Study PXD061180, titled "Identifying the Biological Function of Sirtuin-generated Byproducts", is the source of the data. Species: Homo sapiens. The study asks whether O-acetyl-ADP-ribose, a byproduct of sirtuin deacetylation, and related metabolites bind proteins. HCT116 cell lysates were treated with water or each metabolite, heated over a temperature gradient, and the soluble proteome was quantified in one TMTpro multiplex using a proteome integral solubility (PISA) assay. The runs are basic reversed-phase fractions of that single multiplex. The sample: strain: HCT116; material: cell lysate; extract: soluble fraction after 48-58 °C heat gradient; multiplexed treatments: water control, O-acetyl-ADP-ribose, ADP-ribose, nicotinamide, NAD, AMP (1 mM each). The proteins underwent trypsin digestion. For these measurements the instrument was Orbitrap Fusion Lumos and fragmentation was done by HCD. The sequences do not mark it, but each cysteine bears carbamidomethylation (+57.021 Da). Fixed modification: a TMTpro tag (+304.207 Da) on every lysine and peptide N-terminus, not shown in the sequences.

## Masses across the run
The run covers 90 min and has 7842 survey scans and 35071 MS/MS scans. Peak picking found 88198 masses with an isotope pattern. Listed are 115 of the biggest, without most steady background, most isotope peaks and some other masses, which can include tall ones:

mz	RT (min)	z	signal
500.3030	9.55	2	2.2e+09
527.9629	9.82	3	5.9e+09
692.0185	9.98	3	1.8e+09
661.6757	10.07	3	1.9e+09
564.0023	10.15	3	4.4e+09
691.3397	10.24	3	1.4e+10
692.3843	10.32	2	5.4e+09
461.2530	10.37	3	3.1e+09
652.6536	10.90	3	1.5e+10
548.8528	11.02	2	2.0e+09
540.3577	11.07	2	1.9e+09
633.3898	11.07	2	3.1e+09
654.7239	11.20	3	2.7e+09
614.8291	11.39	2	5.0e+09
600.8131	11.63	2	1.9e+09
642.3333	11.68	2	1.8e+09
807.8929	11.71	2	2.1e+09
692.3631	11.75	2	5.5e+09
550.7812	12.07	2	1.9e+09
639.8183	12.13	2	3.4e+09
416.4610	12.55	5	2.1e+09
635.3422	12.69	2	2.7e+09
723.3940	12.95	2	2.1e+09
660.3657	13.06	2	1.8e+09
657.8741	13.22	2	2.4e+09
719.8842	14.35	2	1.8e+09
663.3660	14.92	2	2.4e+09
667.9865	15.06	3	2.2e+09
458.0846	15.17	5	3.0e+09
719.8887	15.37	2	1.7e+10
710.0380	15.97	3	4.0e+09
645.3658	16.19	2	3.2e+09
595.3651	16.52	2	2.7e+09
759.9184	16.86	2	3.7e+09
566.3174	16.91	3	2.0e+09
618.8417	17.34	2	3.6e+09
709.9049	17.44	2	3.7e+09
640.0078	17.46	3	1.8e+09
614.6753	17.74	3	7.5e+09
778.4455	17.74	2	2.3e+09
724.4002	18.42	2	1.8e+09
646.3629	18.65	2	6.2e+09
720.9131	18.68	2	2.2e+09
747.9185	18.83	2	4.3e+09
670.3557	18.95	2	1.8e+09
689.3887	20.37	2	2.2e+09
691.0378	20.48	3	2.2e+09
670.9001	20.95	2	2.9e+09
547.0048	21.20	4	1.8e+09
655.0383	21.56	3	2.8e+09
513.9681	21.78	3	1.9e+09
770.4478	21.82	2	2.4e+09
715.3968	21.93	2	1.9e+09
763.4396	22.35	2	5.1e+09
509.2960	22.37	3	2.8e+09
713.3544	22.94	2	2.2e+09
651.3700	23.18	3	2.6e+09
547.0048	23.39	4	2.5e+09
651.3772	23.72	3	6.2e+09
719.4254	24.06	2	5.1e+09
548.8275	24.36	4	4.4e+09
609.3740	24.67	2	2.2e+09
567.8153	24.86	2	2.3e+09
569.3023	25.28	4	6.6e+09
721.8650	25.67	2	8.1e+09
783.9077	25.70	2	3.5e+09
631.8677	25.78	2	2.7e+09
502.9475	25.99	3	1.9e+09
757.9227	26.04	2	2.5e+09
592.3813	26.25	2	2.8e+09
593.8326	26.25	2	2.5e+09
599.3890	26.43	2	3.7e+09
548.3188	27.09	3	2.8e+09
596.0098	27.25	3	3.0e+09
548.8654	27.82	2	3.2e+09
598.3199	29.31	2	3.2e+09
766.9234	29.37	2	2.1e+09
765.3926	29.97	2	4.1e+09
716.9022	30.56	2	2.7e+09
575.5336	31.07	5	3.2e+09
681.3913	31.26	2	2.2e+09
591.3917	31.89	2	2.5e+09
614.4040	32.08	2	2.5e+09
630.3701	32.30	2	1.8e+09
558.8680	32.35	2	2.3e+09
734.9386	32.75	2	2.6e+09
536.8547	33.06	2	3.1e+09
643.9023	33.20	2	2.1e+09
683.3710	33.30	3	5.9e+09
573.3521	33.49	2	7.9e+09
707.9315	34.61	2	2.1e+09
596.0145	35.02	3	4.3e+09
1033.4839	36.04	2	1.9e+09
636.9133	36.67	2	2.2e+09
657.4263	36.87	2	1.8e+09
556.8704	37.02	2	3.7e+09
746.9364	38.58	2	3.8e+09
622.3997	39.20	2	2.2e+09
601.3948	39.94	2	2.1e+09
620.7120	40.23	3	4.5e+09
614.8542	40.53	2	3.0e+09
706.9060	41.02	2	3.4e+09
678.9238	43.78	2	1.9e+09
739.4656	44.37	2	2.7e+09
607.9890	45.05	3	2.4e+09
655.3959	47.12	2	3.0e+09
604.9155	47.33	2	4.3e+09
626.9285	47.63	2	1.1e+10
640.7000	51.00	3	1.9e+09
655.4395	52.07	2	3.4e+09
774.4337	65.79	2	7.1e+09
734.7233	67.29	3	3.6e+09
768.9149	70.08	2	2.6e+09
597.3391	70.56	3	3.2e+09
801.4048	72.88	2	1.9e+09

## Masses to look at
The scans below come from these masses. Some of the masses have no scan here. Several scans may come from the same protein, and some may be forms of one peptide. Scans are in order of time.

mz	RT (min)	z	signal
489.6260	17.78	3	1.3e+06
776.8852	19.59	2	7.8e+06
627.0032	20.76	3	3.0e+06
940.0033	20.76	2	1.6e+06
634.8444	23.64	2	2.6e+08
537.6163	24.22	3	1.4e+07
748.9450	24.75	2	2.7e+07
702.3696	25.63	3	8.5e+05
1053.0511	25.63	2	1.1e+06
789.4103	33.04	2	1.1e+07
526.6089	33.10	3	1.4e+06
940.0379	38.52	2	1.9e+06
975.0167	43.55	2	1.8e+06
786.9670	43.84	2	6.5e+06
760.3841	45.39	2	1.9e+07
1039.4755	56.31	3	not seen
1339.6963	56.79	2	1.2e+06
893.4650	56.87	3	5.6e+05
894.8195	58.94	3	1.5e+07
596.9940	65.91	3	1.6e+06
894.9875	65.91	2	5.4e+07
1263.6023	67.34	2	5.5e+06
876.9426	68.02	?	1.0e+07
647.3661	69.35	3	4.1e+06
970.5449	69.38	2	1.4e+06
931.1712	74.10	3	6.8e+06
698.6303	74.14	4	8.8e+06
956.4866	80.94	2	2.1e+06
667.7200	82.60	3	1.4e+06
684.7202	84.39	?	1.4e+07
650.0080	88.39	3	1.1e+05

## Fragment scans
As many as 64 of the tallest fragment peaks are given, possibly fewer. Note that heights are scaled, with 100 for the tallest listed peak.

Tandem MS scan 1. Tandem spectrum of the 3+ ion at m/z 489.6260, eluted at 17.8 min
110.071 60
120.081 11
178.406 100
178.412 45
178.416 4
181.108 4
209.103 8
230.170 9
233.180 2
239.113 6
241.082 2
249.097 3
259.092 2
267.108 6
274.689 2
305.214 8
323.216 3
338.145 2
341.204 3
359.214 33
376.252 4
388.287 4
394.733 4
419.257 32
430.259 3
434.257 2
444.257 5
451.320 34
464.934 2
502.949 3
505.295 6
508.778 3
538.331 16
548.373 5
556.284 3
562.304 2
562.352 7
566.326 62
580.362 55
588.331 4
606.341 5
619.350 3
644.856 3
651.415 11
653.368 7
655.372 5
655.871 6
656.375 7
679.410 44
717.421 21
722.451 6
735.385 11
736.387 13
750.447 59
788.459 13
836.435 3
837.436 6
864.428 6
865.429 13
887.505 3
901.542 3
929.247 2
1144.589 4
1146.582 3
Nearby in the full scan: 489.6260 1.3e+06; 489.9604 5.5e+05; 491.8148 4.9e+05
Ion assignments: 451.320 = y1 +K; 580.362 = y2 +E; 717.421 = y3 +H; 359.214 = y3++; 788.459 = y4 +A; 394.733 = y4++; 901.542 = y5 +L; 419.257 = b1 +N; 566.326 = b2 +F; 679.410 = b3 +L; 750.447 = b4 +A; 887.505 = b5 +H; 444.257 = b5++; 508.778 = b6++ +E; 562.352 = y2-H2O; 538.331 = a2; 651.415 = a3; 722.451 = a4; 181.108 = int(AH-CO); 209.103 = int(AH); 239.113 = int(HE-CO); 249.097 = int(HE-H2O); 267.108 = int(HE); 338.145 = int(AHE); 110.071 = imm H; 120.081 = imm F; 305.214 = whole tag
Suggested sequence: NFLAHEK, probability 0.99
Protein: Elongation factor 1-delta (EEF1D, P29692)

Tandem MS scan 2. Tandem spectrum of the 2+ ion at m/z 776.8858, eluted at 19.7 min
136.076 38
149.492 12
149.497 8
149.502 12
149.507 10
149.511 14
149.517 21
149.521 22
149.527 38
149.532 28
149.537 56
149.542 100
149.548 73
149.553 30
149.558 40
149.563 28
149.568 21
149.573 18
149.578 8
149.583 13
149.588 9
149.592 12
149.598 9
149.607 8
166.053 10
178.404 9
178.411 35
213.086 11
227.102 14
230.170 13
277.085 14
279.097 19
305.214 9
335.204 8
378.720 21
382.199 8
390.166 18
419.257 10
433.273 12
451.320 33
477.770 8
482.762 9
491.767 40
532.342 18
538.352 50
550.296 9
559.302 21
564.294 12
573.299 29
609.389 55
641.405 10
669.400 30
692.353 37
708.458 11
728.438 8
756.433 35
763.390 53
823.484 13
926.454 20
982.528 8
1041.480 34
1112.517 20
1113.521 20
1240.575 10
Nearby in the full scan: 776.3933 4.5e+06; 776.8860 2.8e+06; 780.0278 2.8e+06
Ion assignments: 166.053 = y1 +M[Oxidation]; 419.257 = b1 +N; 532.342 = b2 +L; 669.400 = b3 +H; 756.433 = b4 +S; 982.528 = b6 +PE; 491.767 = b6++; 573.299 = b7++ +Y; 277.085 = y2-H2O; 390.166 = y3-H2O; 482.762 = b6-H2O++; 564.294 = b7-H2O++; 641.405 = a3; 728.438 = a4; 136.076 = imm Y; 305.214 = whole tag
Suggested sequence: NLHSPEYLEM[Oxidation], probability 0.99
Protein: Ubiquitin-protein ligase E3A (UBE3A, Q05086)

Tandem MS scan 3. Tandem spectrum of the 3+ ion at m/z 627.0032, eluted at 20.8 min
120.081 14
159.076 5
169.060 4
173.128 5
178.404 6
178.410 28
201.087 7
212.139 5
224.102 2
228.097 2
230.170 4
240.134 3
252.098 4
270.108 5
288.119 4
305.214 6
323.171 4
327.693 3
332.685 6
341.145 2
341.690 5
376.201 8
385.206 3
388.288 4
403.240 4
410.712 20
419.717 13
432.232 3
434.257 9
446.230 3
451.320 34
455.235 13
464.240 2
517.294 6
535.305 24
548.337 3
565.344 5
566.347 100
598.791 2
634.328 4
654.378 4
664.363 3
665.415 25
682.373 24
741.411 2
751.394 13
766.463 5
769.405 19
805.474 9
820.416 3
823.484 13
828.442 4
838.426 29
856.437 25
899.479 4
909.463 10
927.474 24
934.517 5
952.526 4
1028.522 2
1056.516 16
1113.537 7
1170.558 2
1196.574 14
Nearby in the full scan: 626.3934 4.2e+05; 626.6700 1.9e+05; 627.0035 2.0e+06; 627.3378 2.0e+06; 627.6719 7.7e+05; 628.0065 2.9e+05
Ion assignments: 451.320 = y1 +K; 566.347 = y2 +D; 665.415 = y3 +V; 766.463 = y4 +T; 823.484 = y5 +G; 952.526 = y6 +E; 434.257 = b1 +E; 535.305 = b2 +T; 682.373 = b3 +F; 769.405 = b4 +S; 856.437 = b5 +S; 927.474 = b6 +A; 1056.516 = b7 +E; 1113.537 = b8 +G; 548.337 = y2-H2O; 805.474 = y5-H2O; 403.240 = y5-H2O++; 934.517 = y6-H2O; 517.294 = b2-H2O; 664.363 = b3-H2O; 751.394 = b4-H2O; 838.426 = b5-H2O; 909.463 = b6-H2O; 1196.574 = b9-H2O; 654.378 = a3; 741.411 = a4; 828.442 = a5; 899.479 = a6; 1028.522 = a7; 159.076 = int(SA); 201.087 = int(AE); 270.108 = int(SAE-H2O); 288.119 = int(SAE); 120.081 = imm F; 305.214 = whole tag
Suggested sequence: ETFSSAEGTVDK, probability 0.99
Protein: Transcriptional regulator ATRX (ATRX, P46100)

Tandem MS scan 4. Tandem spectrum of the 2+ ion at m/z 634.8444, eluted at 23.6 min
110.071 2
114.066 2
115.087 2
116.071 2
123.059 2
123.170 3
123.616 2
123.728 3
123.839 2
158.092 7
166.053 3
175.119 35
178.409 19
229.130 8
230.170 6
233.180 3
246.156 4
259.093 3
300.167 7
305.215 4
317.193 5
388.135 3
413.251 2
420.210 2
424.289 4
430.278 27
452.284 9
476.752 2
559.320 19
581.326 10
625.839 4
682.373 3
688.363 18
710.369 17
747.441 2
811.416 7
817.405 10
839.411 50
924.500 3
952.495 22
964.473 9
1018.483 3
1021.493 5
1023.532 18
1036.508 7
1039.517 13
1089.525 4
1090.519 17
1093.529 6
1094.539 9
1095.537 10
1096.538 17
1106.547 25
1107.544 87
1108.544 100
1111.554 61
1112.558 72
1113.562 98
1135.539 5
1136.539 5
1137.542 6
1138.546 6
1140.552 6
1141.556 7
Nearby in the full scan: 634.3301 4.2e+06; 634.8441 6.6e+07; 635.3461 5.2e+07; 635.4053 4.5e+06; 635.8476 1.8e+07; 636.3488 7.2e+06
Ion assignments: 175.119 = y1 +R; 246.156 = y2 +A; 317.193 = y3 +A; 430.278 = y4 +L; 559.320 = y5 +E; 688.363 = y6 +E; 817.405 = y7 +E; 452.284 = b1 +F; 581.326 = b2 +E; 710.369 = b3 +E; 839.411 = b4 +E; 952.495 = b5 +L; 1023.532 = b6 +A; 158.092 = y1-NH3; 229.130 = y2-NH3; 300.167 = y3-NH3; 413.251 = y4-NH3; 424.289 = a1; 682.373 = a3; 811.416 = a4; 924.500 = a5; 625.839 = prec-H2O++; 388.135 = int(EEE); 305.215 = whole tag
Suggested sequence: FEEELAAR, probability 0.99
Protein: Nucleobindin-1 (NUCB1, Q02818)

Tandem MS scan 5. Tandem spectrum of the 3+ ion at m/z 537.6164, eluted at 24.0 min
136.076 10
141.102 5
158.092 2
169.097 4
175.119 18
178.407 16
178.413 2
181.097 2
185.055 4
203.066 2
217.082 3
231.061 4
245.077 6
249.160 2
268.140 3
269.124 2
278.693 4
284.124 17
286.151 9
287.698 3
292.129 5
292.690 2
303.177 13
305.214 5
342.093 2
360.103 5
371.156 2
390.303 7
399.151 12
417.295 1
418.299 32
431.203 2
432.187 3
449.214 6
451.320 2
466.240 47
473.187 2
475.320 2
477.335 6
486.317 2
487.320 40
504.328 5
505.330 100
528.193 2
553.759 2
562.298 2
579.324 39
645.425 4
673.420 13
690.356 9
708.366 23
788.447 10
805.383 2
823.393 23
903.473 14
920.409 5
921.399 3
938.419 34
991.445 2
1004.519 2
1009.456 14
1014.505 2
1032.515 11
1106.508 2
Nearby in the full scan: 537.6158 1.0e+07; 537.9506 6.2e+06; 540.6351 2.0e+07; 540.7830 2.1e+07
Ion assignments: 175.119 = y1 +R; 303.177 = y2 +Q; 466.240 = y3 +Y; 579.324 = y4 +L; 708.366 = y5 +E; 823.393 = y6 +D; 938.419 = y7 +D; 1009.456 = y8 +A; 1106.508 = y9 +P; 553.759 = y9++; 418.299 = b1 +L; 505.330 = b2 +S; 673.420 = b4 +PA; 788.447 = b5 +D; 903.473 = b6 +D; 1032.515 = b7 +E; 158.092 = y1-NH3; 286.151 = y2-NH3; 449.214 = y3-NH3; 562.298 = y4-NH3; 690.356 = y5-H2O; 805.383 = y6-H2O; 920.409 = y7-H2O; 921.399 = y7-NH3; 991.445 = y8-H2O; 487.320 = b2-H2O; 1014.505 = b7-H2O; 390.303 = a1; 477.335 = a2; 645.425 = a4; 1004.519 = a7; 141.102 = int(PA-CO); 169.097 = int(PA); 203.066 = int(DD-CO); 217.082 = int(DE-CO); 231.061 = int(DD); 245.077 = int(DE); 284.124 = int(PAD); 292.129 = int(YQ); 342.093 = int(DDE-H2O); 360.103 = int(DDE); 371.156 = int(SPAD); 399.151 = int(PADD); 473.187 = int(DDEL); 528.193 = int(PADDE); 136.076 = imm Y; 305.214 = whole tag
Suggested sequence: LSPADDELYQR, probability 0.99
Protein: NADH dehydrogenase [ubiquinone] 1 alpha subcomplex assembly factor 3 (NDUFAF3, Q9BU61)

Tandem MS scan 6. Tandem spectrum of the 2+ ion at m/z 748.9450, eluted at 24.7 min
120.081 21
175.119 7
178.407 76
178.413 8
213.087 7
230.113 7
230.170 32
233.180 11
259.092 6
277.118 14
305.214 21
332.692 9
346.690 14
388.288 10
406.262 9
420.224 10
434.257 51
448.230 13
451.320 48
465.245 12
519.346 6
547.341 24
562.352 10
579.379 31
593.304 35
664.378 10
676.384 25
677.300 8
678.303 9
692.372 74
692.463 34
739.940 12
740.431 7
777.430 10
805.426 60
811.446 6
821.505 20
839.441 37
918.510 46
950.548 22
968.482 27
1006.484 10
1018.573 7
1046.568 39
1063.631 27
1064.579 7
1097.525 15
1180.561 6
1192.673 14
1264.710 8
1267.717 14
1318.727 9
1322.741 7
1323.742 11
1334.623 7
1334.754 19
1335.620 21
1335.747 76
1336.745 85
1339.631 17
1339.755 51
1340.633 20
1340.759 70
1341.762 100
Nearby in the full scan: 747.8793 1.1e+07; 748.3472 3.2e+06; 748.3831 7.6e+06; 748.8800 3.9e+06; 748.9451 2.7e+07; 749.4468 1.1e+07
Ion assignments: 451.320 = y1 +K; 579.379 = y2 +Q; 692.463 = y3 +L; 821.505 = y4 +E; 950.548 = y5 +E; 1063.631 = y6 +I; 434.257 = b1 +E; 547.341 = b2 +I; 676.384 = b3 +E; 805.426 = b4 +E; 918.510 = b5 +L; 1046.568 = b6 +Q; 562.352 = y2-NH3; 406.262 = a1; 519.346 = a2; 777.430 = a4; 1018.573 = a6; 739.940 = prec-H2O++; 740.431 = prec-NH3++; 305.214 = whole tag
Suggested sequence: EIEELQK, probability 0.99
Protein: Protein IWS1 homolog (IWS1, Q96ST2) (or a close relative)

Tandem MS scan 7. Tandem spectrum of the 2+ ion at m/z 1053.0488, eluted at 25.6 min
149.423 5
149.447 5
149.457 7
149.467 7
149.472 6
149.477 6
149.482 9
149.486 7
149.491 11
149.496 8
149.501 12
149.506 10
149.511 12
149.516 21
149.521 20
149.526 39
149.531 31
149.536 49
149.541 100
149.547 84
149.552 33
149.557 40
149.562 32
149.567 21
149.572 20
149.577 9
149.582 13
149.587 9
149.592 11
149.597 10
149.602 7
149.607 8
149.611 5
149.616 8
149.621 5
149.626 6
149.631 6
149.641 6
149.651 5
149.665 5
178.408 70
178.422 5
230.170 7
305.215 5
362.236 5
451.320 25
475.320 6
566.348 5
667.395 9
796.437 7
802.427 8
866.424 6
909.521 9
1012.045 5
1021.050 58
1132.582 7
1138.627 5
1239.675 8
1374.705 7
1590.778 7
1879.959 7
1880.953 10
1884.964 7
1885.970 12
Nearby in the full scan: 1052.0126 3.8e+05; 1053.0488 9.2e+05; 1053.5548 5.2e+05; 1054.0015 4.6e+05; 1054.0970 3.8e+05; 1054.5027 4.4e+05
Ion assignments: 451.320 = y1 +K; 566.348 = y2 +D; 667.395 = y3 +T; 796.437 = y4 +E; 909.521 = y5 +L; 1138.627 = y7 +TQ; 1239.675 = y8 +T; 362.236 = b1 +G; 475.320 = b2 +L; 866.424 = b5 +M[Oxidation]ED; 802.427 = b5-CH4SO; 1132.582 = b8-CH4SO; 1374.705 = b10-CH4SO; 1590.778 = b12-CH4SO; 1021.050 = prec-CH4SO++; 305.215 = whole tag
Suggested sequence: GLM[Oxidation]EDTTQLETDK, probability 0.90
Protein: Tumor necrosis factor receptor superfamily member 21 (TNFRSF21, O75509)

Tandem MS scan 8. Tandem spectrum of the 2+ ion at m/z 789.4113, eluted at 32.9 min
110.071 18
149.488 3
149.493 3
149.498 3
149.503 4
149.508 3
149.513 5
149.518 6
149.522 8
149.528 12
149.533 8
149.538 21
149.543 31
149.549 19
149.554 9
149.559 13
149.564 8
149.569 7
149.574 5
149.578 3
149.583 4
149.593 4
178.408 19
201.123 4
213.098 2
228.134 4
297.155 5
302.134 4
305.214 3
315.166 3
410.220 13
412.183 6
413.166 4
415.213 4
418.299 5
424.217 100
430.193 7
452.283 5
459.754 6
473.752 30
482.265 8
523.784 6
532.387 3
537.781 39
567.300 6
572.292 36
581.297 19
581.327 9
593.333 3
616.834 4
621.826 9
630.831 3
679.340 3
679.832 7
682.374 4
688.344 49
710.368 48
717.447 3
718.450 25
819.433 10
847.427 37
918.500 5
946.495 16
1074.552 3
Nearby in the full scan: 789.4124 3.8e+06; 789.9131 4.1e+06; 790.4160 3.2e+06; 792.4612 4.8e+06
Ion assignments: 452.283 = b1 +F; 581.327 = b2 +E; 710.368 = b3 +E; 847.427 = b4 +H; 946.495 = b5 +V; 473.752 = b5++; 1074.552 = b6 +Q; 537.781 = b6++; 581.297 = b7++ +S; 630.831 = b8++ +V; 688.344 = b9++ +D; 572.292 = b7-H2O++; 621.826 = b8-H2O++; 679.340 = b9-H2O++; 679.832 = b9-NH3++; 682.374 = a3; 819.433 = a4; 918.500 = a5; 228.134 = int(VQ); 297.155 = int(VQS-H2O); 302.134 = int(SVD); 315.166 = int(VQS); 430.193 = int(QSVD); 110.071 = imm H; 305.214 = whole tag
Suggested sequence: FEEHVQSVDIA, probability 0.99
Protein: Elongation factor 1-delta (EEF1D, P29692)

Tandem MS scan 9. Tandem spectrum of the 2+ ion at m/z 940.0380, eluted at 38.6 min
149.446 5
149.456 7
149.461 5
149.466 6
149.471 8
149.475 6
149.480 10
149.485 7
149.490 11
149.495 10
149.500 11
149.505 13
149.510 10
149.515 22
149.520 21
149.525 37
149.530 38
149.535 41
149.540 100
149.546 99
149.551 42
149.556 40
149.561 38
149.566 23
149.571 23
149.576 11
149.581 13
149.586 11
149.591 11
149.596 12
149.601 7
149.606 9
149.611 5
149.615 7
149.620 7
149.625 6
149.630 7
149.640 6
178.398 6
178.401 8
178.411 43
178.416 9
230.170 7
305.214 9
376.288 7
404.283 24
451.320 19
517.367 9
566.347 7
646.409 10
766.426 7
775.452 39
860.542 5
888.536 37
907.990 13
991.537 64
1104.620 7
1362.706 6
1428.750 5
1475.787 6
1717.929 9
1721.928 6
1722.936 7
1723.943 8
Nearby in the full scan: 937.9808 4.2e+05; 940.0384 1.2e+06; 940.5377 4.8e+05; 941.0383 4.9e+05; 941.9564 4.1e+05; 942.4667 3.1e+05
Ion assignments: 451.320 = y1 +K; 566.347 = y2 +D; 766.426 = y4 +AE; 991.537 = y6 +PQ; 1104.620 = y7 +I; 1362.706 = y9 +EE; 1475.787 = y10 +I; 404.283 = b1 +V; 517.367 = b2 +I; 646.409 = b3 +E; 775.452 = b4 +E; 888.536 = b5 +I; 1428.750 = b10; 376.288 = a1; 860.542 = a5; 305.214 = whole tag
Suggested sequence: VIEEIPQAEDK, probability 0.99
Protein: Tumor necrosis factor receptor superfamily member 21 (TNFRSF21, O75509)

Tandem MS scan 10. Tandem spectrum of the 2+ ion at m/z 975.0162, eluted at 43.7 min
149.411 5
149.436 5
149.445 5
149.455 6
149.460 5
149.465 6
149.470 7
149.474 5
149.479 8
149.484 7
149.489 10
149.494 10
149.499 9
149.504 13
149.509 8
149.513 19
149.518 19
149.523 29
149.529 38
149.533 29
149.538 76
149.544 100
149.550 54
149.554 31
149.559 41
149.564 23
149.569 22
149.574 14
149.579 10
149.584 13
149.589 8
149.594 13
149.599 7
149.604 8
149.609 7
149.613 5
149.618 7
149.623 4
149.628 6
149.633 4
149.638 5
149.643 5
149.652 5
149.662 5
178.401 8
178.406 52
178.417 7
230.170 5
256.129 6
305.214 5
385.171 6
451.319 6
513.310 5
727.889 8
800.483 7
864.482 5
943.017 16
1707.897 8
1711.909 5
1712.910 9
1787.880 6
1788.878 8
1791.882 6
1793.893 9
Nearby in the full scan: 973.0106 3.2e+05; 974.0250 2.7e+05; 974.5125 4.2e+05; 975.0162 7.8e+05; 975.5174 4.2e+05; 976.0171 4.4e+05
Ion assignments: 513.310 = b2 +AH; 305.214 = whole tag
Suggested sequence: AHLALEEDLNSEFR isolated at M+1, probability 0.30
Protein: Transcriptional regulator ATRX (ATRX, P46100), if the peptide is right

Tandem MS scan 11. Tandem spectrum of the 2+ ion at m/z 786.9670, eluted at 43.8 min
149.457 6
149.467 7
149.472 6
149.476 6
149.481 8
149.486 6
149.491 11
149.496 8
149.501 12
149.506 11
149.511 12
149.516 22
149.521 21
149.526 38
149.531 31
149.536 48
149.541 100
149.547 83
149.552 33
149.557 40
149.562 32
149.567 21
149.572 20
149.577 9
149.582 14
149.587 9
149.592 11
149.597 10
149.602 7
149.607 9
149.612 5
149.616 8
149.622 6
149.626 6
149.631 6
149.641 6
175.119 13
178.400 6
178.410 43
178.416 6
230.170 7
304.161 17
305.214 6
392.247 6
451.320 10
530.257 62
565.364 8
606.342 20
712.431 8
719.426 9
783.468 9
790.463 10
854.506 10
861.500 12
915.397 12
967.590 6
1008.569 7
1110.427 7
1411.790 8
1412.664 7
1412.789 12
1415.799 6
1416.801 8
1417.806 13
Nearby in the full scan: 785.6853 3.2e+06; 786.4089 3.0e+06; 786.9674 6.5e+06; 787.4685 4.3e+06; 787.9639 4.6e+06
Ion assignments: 451.320 = y1 +K; 565.364 = y2 +N; 712.431 = y3 +F; 783.468 = y4 +A; 854.506 = y5 +A; 967.590 = y6 +I; 392.247 = b1 +S; 606.342 = b3 +VD; 719.426 = b4 +I; 790.463 = b5 +A; 861.500 = b6 +A; 1008.569 = b7 +F; 305.214 = whole tag
Suggested sequence: SVDIAAFNK, probability 0.90
Protein: Elongation factor 1-delta (EEF1D, P29692)

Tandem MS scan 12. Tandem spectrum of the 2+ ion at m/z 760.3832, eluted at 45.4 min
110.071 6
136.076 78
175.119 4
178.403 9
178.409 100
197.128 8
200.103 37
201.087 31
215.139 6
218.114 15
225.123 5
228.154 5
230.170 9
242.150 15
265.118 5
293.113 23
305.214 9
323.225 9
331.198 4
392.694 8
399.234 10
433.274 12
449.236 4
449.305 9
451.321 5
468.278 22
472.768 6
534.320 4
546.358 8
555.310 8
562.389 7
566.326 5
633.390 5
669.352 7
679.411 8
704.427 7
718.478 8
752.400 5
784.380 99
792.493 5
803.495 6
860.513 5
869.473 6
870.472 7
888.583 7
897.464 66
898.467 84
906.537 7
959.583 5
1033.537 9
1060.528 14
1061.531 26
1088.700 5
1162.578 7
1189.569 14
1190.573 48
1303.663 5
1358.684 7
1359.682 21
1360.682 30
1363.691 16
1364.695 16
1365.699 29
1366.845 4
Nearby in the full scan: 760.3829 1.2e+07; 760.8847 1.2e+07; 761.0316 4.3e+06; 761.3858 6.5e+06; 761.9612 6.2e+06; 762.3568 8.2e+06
Ion assignments: 218.114 = y2 +QA; 331.198 = y3 +L; 468.278 = b1 +Y; 555.310 = b2 +S; 669.352 = b3 +N; 784.380 = b4 +D; 897.464 = b5 +L; 1060.528 = b6 +Y; 1189.569 = b7 +E; 200.103 = y2-H2O; 201.087 = y2-NH3; 869.473 = a5; 136.076 = imm Y; 305.214 = whole tag
Suggested sequence: YSNDLYELQA, probability 0.99
Protein: Host cell factor 1 (HCFC1, P51610)

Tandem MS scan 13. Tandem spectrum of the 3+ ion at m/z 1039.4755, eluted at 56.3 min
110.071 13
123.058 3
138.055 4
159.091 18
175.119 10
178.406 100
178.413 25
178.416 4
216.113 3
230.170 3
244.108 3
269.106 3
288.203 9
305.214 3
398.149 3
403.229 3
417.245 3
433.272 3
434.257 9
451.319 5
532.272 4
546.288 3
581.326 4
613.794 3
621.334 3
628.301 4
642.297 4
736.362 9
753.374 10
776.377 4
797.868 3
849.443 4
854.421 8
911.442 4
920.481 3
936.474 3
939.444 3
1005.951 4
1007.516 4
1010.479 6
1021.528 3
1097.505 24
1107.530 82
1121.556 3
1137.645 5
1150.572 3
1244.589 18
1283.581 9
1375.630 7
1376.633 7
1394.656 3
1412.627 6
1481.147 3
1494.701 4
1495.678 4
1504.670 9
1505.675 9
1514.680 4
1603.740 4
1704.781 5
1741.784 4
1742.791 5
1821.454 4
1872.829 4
Ion assignments: 175.119 = y1 +R; 288.203 = y2 +L; 417.245 = y3 +E; 546.288 = y4 +E; 776.377 = y6 +TE; 939.444 = y7 +Y; 1010.479 = y8 +A; 1107.530 = y9 +P; 1244.589 = y10 +H; 1375.630 = y11 +M; 1504.670 = y12 +E; 1603.740 = y13 +V; 1704.781 = y14 +T; 434.257 = b1 +E; 581.326 = b2 +F; 753.374 = b4 +GD; 854.421 = b5 +T; 911.442 = b6 +G; 1097.505 = b8 +EG; 1283.581 = b9 +W; 1412.627 = b10 +E; 1741.784 = b13 +TVE; 1872.829 = b14 +M; 613.794 = y10-H2O++; 1495.678 = b11-H2O; 216.113 = int(GW-CO); 244.108 = int(GW); 269.106 = int(MH); 398.149 = int(EMH); 110.071 = imm H; 159.091 = imm W; 305.214 = whole tag; 1376.633 = y11 13C; 1505.675 = y12 13C; 1742.791 = b13 13C
Suggested sequence: EFGDTGEGWETVEMHPAYTEEELR, probability 0.99
Protein: Nucleobindin-1 (NUCB1, Q02818)

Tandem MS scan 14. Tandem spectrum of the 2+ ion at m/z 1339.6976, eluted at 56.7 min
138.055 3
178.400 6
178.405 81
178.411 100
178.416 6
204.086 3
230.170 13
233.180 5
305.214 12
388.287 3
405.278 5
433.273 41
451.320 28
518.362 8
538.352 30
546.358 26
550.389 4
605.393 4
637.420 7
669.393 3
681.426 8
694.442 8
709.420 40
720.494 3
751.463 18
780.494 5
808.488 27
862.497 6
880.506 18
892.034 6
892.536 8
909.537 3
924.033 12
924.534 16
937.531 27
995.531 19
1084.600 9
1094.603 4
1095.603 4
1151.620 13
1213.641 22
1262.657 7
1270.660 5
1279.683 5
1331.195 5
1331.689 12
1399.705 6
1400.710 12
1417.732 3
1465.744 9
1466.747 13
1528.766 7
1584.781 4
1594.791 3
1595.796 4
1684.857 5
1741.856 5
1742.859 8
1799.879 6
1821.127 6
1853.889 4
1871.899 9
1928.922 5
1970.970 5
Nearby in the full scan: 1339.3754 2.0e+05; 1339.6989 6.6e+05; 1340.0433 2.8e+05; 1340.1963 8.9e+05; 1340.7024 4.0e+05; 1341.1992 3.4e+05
Ion assignments: 451.320 = y1 +K; 538.352 = y2 +S; 637.420 = y3 +V; 694.442 = y4 +G; 751.463 = y5 +G; 880.506 = y6 +E; 995.531 = y7 +D; 1094.603 = y8 +V; 1151.620 = y9 +G; 1279.683 = y10 +Q; 1465.744 = y12 +GE; 1594.791 = y13 +E; 1741.856 = y14 +F; 433.273 = b1 +Q; 546.358 = b2 +L; 709.420 = b3 +Y; 808.488 = b4 +V; 937.531 = b5 +E; 1084.600 = b6 +F; 1213.641 = b7 +E; 1270.660 = b8 +G; 1399.705 = b9 +E; 1584.781 = b11 +QG; 862.497 = y6-H2O; 1262.657 = y10-NH3; 405.278 = a1; 518.362 = a2; 681.426 = a3; 780.494 = a4; 909.537 = a5; 305.214 = whole tag; 1095.603 = y8 13C; 1466.747 = y12 13C; 1595.796 = y13 13C; 1742.859 = y14 13C
Suggested sequence: QLYVEFEGEQGVDEGGVSK, probability 0.99
Protein: Ubiquitin-protein ligase E3A (UBE3A, Q05086)

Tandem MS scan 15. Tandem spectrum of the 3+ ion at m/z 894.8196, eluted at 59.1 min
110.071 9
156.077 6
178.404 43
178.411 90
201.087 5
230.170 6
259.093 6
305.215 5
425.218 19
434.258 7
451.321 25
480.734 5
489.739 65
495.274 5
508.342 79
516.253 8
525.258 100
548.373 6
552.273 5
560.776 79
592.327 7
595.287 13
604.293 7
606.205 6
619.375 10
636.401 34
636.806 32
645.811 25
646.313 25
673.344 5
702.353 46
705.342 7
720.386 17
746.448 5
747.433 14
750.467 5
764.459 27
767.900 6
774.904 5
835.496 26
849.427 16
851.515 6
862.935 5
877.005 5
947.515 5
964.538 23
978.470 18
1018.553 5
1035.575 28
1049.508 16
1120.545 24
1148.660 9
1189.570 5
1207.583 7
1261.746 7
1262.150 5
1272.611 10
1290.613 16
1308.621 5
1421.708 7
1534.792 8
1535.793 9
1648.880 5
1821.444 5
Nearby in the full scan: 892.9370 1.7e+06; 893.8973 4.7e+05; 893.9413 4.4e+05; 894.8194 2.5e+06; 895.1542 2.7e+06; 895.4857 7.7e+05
Ion assignments: 451.321 = y1 +K; 508.342 = y2 +G; 636.401 = y3 +Q; 764.459 = y4 +Q; 835.496 = y5 +A; 964.538 = y6 +E; 1035.575 = y7 +A; 1148.660 = y8 +L; 1261.746 = y9 +L; 434.258 = b1 +E; 592.327 = b3 +GT; 720.386 = b4 +Q; 849.427 = b5 +E; 978.470 = b6 +E; 1049.508 = b7 +A; 1120.545 = b8 +A; 1207.583 = b9 +S; 1308.621 = b10 +T; 1421.708 = b11 +L; 1534.792 = b12 +L; 619.375 = y3-NH3; 746.448 = y4-H2O; 747.433 = y4-NH3; 947.515 = y6-NH3; 1018.553 = y7-NH3; 1189.570 = b9-H2O; 1290.613 = b10-H2O; 305.215 = whole tag; 1535.793 = b12 13C
Suggested sequence: EGTQEEAASTLLLAEAQQGK, probability 0.99
Protein: GH3 domain-containing protein (GHDC, Q8N2G8)

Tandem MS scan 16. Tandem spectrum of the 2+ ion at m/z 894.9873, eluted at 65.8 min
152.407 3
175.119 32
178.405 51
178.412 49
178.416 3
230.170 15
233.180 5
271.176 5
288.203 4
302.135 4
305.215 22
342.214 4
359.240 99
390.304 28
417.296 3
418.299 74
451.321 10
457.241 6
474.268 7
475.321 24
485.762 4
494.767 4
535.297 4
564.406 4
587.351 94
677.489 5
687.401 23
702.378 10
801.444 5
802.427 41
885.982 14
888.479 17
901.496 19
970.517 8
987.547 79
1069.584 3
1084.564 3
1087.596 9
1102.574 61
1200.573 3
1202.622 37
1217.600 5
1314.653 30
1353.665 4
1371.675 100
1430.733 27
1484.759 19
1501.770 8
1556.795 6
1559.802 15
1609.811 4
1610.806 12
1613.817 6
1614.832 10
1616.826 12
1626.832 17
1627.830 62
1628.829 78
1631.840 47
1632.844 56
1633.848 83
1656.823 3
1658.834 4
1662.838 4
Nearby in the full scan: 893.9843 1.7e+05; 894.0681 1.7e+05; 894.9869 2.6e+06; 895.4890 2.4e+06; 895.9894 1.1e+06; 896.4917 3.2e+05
Ion assignments: 175.119 = y1 +R; 288.203 = y2 +I; 359.240 = y3 +A; 474.268 = y4 +D; 587.351 = y5 +I; 702.378 = y6 +D; 801.444 = y7 +V; 888.479 = y8 +S; 987.547 = y9 +V; 1102.574 = y10 +D; 1217.600 = y11 +D; 1314.653 = y12 +P; 1371.675 = y13 +G; 418.299 = b1 +L; 475.321 = b2 +G; 687.401 = b4 +PD; 802.427 = b5 +D; 901.496 = b6 +V; 1087.596 = b8 +SV; 1202.622 = b9 +D; 1430.733 = b11 +ID; 1501.770 = b12 +A; 271.176 = y2-NH3; 342.214 = y3-NH3; 457.241 = y4-NH3; 485.762 = y9-NH3++; 1084.564 = y10-H2O; 1200.573 = y11-NH3; 1353.665 = y13-H2O; 970.517 = b7-H2O; 1069.584 = b8-H2O; 390.304 = a1; 885.982 = prec-H2O++; 302.135 = int(DVS); 305.215 = whole tag
Suggested sequence: LGPDDVSVDIDAIR, probability 0.99
Protein: Ubiquitin-protein ligase E3A (UBE3A, Q05086)

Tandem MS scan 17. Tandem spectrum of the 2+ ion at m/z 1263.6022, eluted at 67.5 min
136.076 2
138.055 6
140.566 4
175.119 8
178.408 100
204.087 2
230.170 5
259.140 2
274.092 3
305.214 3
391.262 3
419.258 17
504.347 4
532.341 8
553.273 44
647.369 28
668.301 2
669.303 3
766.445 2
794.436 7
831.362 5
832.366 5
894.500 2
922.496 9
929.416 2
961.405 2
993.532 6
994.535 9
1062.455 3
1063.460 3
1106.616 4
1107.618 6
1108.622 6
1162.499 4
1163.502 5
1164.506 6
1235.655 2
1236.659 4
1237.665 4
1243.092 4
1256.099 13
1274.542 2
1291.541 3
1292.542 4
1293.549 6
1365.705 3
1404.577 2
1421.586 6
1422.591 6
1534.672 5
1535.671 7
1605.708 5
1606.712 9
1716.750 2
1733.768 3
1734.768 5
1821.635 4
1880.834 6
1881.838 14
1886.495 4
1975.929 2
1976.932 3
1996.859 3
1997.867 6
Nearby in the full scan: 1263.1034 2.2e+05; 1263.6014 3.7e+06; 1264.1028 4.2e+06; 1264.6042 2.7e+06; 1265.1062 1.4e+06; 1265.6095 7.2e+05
Ion assignments: 175.119 = y1 +R; 553.273 = y5; 668.301 = y6 +D; 831.362 = y7 +Y; 1162.499 = y10 +TTE; 1291.541 = y11 +E; 419.258 = b1 +N; 532.341 = b2 +L; 647.369 = b3 +D; 794.436 = b4 +F; 922.496 = b5 +Q; 993.532 = b6 +A; 1106.616 = b7 +L; 1235.655 = b8 +E; 259.140 = y2-NH3; 391.262 = a1; 504.347 = a2; 766.445 = a4; 894.500 = a5; 136.076 = imm Y; 305.214 = whole tag; 832.366 = y7 13C; 1163.502 = y10 13C; 1164.506 = y10 13C2; 1292.542 = y11 13C
Suggested sequence: NLDFQALEETTEYDGGYTR, probability 0.99
Protein: Ubiquitin-protein ligase E3A (UBE3A, Q05086)

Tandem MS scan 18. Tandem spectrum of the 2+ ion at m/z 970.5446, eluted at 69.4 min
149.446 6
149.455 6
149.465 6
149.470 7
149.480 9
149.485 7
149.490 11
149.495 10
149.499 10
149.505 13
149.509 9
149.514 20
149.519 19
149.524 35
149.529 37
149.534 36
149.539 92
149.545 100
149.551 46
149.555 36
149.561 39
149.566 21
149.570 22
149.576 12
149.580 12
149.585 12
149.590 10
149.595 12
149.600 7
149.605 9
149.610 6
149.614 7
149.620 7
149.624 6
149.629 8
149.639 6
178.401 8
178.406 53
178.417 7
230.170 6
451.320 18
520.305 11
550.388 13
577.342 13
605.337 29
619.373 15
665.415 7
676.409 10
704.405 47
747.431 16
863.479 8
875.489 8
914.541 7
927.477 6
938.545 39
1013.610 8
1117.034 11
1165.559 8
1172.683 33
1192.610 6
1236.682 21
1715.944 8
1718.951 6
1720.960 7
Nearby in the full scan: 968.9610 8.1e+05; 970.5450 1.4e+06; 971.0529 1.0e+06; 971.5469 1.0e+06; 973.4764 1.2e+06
Ion assignments: 451.320 = y1 +K; 550.388 = y2 +V; 665.415 = y3 +D; 927.477 = y5 +M[Oxidation]D; 1236.682 = y8 +PLV; 605.337 = b3 +GGW; 704.405 = b4 +V; 914.541 = b6 +PL; 1013.610 = b7 +V; 863.479 = y5-CH4SO; 1172.683 = y8-CH4SO; 577.342 = a3; 676.409 = a4; 938.545 = prec-CH4SO++
Suggested sequence: GGWVPLVM[Oxidation]DDVK, probability 0.90
Protein: Host cell factor 1 (HCFC1, P51610)

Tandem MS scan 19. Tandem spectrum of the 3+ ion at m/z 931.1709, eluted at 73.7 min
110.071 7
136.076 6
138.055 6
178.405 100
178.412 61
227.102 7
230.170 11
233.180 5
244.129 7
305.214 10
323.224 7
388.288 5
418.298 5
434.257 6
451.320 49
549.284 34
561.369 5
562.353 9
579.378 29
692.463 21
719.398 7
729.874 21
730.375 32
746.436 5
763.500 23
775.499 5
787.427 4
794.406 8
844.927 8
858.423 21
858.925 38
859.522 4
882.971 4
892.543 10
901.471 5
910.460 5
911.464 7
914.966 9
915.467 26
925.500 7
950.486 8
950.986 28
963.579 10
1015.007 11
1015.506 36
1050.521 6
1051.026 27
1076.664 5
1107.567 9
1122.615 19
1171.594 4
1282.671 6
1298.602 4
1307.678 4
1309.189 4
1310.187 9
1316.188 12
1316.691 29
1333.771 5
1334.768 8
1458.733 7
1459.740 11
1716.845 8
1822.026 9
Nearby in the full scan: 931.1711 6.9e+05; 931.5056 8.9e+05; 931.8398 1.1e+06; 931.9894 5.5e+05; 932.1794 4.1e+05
Ion assignments: 451.320 = y1 +K; 579.378 = y2 +Q; 692.463 = y3 +L; 763.500 = y4 +A; 892.543 = y5 +E; 963.579 = y6 +A; 1076.664 = y7 +L; 1333.771 = y9 +QE; 434.257 = b1 +E; 549.284 = b2 +D; 1458.733 = b10; 729.874 = b10++; 858.423 = b12++ +QE; 914.966 = b13++ +L; 950.486 = b14++ +A; 1015.007 = b15++ +E; 1050.521 = b16++ +A; 561.369 = y2-H2O; 562.353 = y2-NH3; 787.427 = b4-NH3; 925.500 = prec-NH3+++; 305.214 = whole tag; 730.375 = b10++ 13C; 858.925 = b12++ 13C; 1459.740 = b10 13C
Suggested sequence: EDVRPEEIADQELAEALQK, probability 0.99
Protein: Protein DDI1 homolog 2 (DDI2, Q5TDH0)

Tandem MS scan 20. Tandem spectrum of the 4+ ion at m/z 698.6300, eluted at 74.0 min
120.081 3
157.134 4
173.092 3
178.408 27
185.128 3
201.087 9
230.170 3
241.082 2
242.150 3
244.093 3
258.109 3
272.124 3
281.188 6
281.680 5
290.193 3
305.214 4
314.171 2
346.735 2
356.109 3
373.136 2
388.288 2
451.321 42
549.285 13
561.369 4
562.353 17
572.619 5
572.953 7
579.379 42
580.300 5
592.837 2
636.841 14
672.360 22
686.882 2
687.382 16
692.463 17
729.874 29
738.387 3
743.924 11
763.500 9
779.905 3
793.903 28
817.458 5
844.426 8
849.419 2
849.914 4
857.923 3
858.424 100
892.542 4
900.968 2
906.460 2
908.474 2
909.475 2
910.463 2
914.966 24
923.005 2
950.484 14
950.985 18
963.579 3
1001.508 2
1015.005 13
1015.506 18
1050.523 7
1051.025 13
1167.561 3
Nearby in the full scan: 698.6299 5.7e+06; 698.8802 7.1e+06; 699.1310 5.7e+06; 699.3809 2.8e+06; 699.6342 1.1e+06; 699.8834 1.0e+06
The same neutral mass as scan 19, at another charge and at about the same time. The peaks in common include scan 19's b15++, b16++, y1, y2, y3, y4, y5 and y6.
Ion assignments: 451.321 = y1 +K; 579.379 = y2 +Q; 290.193 = y2++; 692.463 = y3 +L; 346.735 = y3++; 763.500 = y4 +A; 892.542 = y5 +E; 963.579 = y6 +A; 549.285 = b2 +ED; 580.300 = b7++; 636.841 = b8++ +I; 672.360 = b9++ +A; 729.874 = b10++ +D; 793.903 = b11++ +Q; 858.424 = b12++ +E; 914.966 = b13++ +L; 950.484 = b14++ +A; 1015.005 = b15++ +E; 1050.523 = b16++ +A; 561.369 = y2-H2O; 562.353 = y2-NH3; 281.680 = y2-NH3++; 849.419 = b12-H2O++; 849.914 = b12-NH3++; 906.460 = b13-NH3++; 157.134 = int(IA-CO); 173.092 = int(AE-CO); 185.128 = int(IA); 201.087 = int(AE); 242.150 = int(LQ); 244.093 = int(DQ); 258.109 = int(QE); 272.124 = int(AEA); 314.171 = int(EIA); 373.136 = int(DQE); 305.214 = whole tag; 950.985 = b14++ 13C; 1015.506 = b15++ 13C; 1051.025 = b16++ 13C
Suggested sequence: EDVRPEEIADQELAEALQK, probability 0.99
Protein: Protein DDI1 homolog 2 (DDI2, Q5TDH0)

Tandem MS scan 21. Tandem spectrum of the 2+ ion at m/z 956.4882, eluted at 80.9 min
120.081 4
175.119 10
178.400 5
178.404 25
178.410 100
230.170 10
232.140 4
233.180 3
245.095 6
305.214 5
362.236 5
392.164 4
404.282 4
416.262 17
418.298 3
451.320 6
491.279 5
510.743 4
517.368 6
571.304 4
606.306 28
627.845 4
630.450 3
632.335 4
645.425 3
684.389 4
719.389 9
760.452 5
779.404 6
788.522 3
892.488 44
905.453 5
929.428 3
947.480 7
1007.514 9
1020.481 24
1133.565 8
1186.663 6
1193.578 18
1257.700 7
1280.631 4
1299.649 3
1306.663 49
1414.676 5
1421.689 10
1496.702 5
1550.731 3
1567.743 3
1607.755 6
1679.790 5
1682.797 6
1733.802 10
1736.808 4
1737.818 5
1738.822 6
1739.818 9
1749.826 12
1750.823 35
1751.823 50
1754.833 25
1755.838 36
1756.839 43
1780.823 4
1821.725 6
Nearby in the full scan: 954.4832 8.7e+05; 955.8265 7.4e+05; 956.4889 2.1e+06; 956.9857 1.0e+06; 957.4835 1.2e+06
Ion assignments: 175.119 = y1 +R; 232.140 = y2 +G; 416.262 = y4 +AL; 632.335 = y6 +SE; 779.404 = y7 +F; 892.488 = y8 +L; 1007.514 = y9 +D; 1193.578 = y11 +GE; 1306.663 = y12 +I; 1421.689 = y13 +D; 1550.731 = y14 +E; 362.236 = b1 +G; 491.279 = b2 +E; 606.306 = b3 +D; 719.389 = b4 +I; 905.453 = b6 +GE; 1020.481 = b7 +D; 1133.565 = b8 +L; 1280.631 = b9 +F; 1496.702 = b11 +SE; 1567.743 = b12 +A; 947.480 = prec-H2O++; 120.081 = imm F; 305.214 = whole tag
Suggested sequence: GEDIGEDLFSEALGR, probability 0.99
Protein: GH3 domain-containing protein (GHDC, Q8N2G8)

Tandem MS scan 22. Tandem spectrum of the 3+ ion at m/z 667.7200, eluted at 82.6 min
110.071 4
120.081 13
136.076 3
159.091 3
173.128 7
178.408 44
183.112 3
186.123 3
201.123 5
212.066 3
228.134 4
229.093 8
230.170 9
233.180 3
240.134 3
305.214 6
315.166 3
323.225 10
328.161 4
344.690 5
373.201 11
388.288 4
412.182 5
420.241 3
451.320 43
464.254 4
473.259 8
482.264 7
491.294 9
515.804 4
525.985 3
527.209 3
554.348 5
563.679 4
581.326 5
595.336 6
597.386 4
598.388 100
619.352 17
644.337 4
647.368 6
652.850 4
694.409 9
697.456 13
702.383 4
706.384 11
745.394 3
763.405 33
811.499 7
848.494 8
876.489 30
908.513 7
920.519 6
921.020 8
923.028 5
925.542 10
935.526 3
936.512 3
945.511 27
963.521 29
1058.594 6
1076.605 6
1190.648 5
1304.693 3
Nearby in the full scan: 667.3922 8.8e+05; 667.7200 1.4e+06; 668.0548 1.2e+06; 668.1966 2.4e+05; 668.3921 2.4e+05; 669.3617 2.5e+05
Ion assignments: 451.320 = y1 +K; 598.388 = y2 +F; 697.456 = y3 +V; 811.499 = y4 +N; 925.542 = y5 +N; 491.294 = b1 +W; 619.352 = b2 +Q; 706.384 = b3 +S; 763.405 = b4 +G; 876.489 = b5 +L; 963.521 = b6 +S; 1076.605 = b7 +I; 1190.648 = b8 +N; 1304.693 = b9 +N; 908.513 = y5-NH3; 745.394 = b4-H2O; 945.511 = b6-H2O; 1058.594 = b7-H2O; 848.494 = a5; 935.526 = a6; 173.128 = int(LS-CO); 183.112 = int(LS-H2O); 201.123 = int(LS); 228.134 = int(IN); 229.093 = int(NN); 315.166 = int(SIN); 328.161 = int(NNV); 120.081 = imm F; 159.091 = imm W; 305.214 = whole tag
Suggested sequence: WQSGLSINNVFK, probability 0.99
Protein: Fidgetin-like protein 1 (FIGNL1, Q6PIW4)

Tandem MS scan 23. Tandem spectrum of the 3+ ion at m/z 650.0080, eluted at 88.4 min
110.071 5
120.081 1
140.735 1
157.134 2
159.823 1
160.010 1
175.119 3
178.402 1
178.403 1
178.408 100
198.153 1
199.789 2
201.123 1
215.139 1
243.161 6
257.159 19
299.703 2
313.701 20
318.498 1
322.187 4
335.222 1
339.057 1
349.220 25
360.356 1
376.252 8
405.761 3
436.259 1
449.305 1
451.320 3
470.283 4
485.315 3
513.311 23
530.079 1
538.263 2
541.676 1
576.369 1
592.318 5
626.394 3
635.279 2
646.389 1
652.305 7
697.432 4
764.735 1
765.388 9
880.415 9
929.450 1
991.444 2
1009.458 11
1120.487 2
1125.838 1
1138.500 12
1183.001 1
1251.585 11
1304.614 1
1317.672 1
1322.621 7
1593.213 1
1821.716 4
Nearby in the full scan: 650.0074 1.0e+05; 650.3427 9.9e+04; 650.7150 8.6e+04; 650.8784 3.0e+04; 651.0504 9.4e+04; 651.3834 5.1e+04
Ion assignments: 175.119 = y1 +R; 322.187 = y2 +F; 538.263 = y4 +SE; 652.305 = y5 +N; 765.388 = y6 +L; 880.415 = y7 +D; 1009.458 = y8 +E; 1138.500 = y9 +E; 1251.585 = y10 +L; 1322.621 = y11 +A; 376.252 = b1 +A; 513.311 = b2 +H; 257.159 = b2++; 626.394 = b3 +L; 313.701 = b3++; 697.432 = b4 +A; 349.220 = b4++; 405.761 = b5++ +L; 470.283 = b6++ +E; 592.318 = b8++ +ED; 635.279 = y5-NH3; 991.444 = y8-H2O; 1120.487 = y9-H2O; 1304.614 = y11-H2O; 485.315 = a2; 110.071 = imm H; 120.081 = imm F
Suggested sequence: AHLALEEDLNSEFR, probability 0.99
Protein: Transcriptional regulator ATRX (ATRX, P46100)

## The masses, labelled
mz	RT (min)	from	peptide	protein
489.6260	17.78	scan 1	NFLAHEK	EEF1D
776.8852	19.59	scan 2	NLHSPEYLEM[Oxidation]	UBE3A
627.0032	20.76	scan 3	ETFSSAEGTVDK	ATRX
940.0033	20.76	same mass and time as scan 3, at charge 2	ETFSSAEGTVDK	ATRX
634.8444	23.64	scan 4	FEEELAAR	NUCB1
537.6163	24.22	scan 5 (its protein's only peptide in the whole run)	LSPADDELYQR	NDUFAF3 (rests on one peptide)
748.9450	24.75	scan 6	EIEELQK	IWS1 (or a close relative)
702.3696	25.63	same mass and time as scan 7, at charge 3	GLM[Oxidation]EDTTQLETDK	TNFRSF21
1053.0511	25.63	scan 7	GLM[Oxidation]EDTTQLETDK	TNFRSF21
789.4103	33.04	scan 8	FEEHVQSVDIA	EEF1D
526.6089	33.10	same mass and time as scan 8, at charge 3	FEEHVQSVDIA	EEF1D
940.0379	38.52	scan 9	VIEEIPQAEDK	TNFRSF21
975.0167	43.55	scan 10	AHLALEEDLNSEFR isolated at M+1 (only a guess)	ATRX, if the peptide is right
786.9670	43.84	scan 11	SVDIAAFNK	EEF1D
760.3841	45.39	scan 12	YSNDLYELQA	HCFC1
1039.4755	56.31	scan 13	EFGDTGEGWETVEMHPAYTEEELR	NUCB1
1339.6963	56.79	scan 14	QLYVEFEGEQGVDEGGVSK	UBE3A
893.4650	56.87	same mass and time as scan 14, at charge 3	QLYVEFEGEQGVDEGGVSK	UBE3A
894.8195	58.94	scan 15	EGTQEEAASTLLLAEAQQGK	GHDC
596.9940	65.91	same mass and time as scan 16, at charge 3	LGPDDVSVDIDAIR	UBE3A
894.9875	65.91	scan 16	LGPDDVSVDIDAIR	UBE3A
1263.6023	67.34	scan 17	NLDFQALEETTEYDGGYTR	UBE3A
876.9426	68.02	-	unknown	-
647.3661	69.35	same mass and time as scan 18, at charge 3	GGWVPLVM[Oxidation]DDVK	HCFC1
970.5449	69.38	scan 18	GGWVPLVM[Oxidation]DDVK	HCFC1
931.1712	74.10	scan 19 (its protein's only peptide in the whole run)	EDVRPEEIADQELAEALQK	DDI2 (rests on one peptide)
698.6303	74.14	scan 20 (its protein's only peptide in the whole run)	EDVRPEEIADQELAEALQK	DDI2 (rests on one peptide)
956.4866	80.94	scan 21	GEDIGEDLFSEALGR	GHDC
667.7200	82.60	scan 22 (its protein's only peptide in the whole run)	WQSGLSINNVFK	FIGNL1 (rests on one peptide)
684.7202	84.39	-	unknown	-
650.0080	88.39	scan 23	AHLALEEDLNSEFR	ATRX

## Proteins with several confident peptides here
- Scans 1, 8 and 11: 3 peptides of Elongation factor 1-delta (EEF1D, P29692). These scans cover residues 4-10 and 266-280 of its 281 residues.
- Scans 2, 14, 16 and 17: 4 peptides of Ubiquitin-protein ligase E3A (UBE3A, Q05086). These scans cover residues 227-240, 295-304, 554-572 and 764-782 of its 875 residues.
- Scans 3 and 23: 2 peptides of Transcriptional regulator ATRX (ATRX, P46100). These scans cover residues 405-418 and 886-897 of its 2492 residues. Scan 10 may belong here too.
- Scans 4 and 13: 2 peptides of Nucleobindin-1 (NUCB1, Q02818). These scans cover residues 325-348 and 350-357 of its 461 residues.
- Scans 7 and 9: 2 peptides of Tumor necrosis factor receptor superfamily member 21 (TNFRSF21, O75509). These scans cover residues 496-508 and 614-624 of its 655 residues.
- Scans 12 and 18: 2 peptides of Host cell factor 1 (HCFC1, P51610). These scans cover residues 106-115 and 271-282 of its 2035 residues.
- Scans 15 and 21: 2 peptides of GH3 domain-containing protein (GHDC, Q8N2G8). These scans cover residues 328-347 and 394-408 of its 530 residues.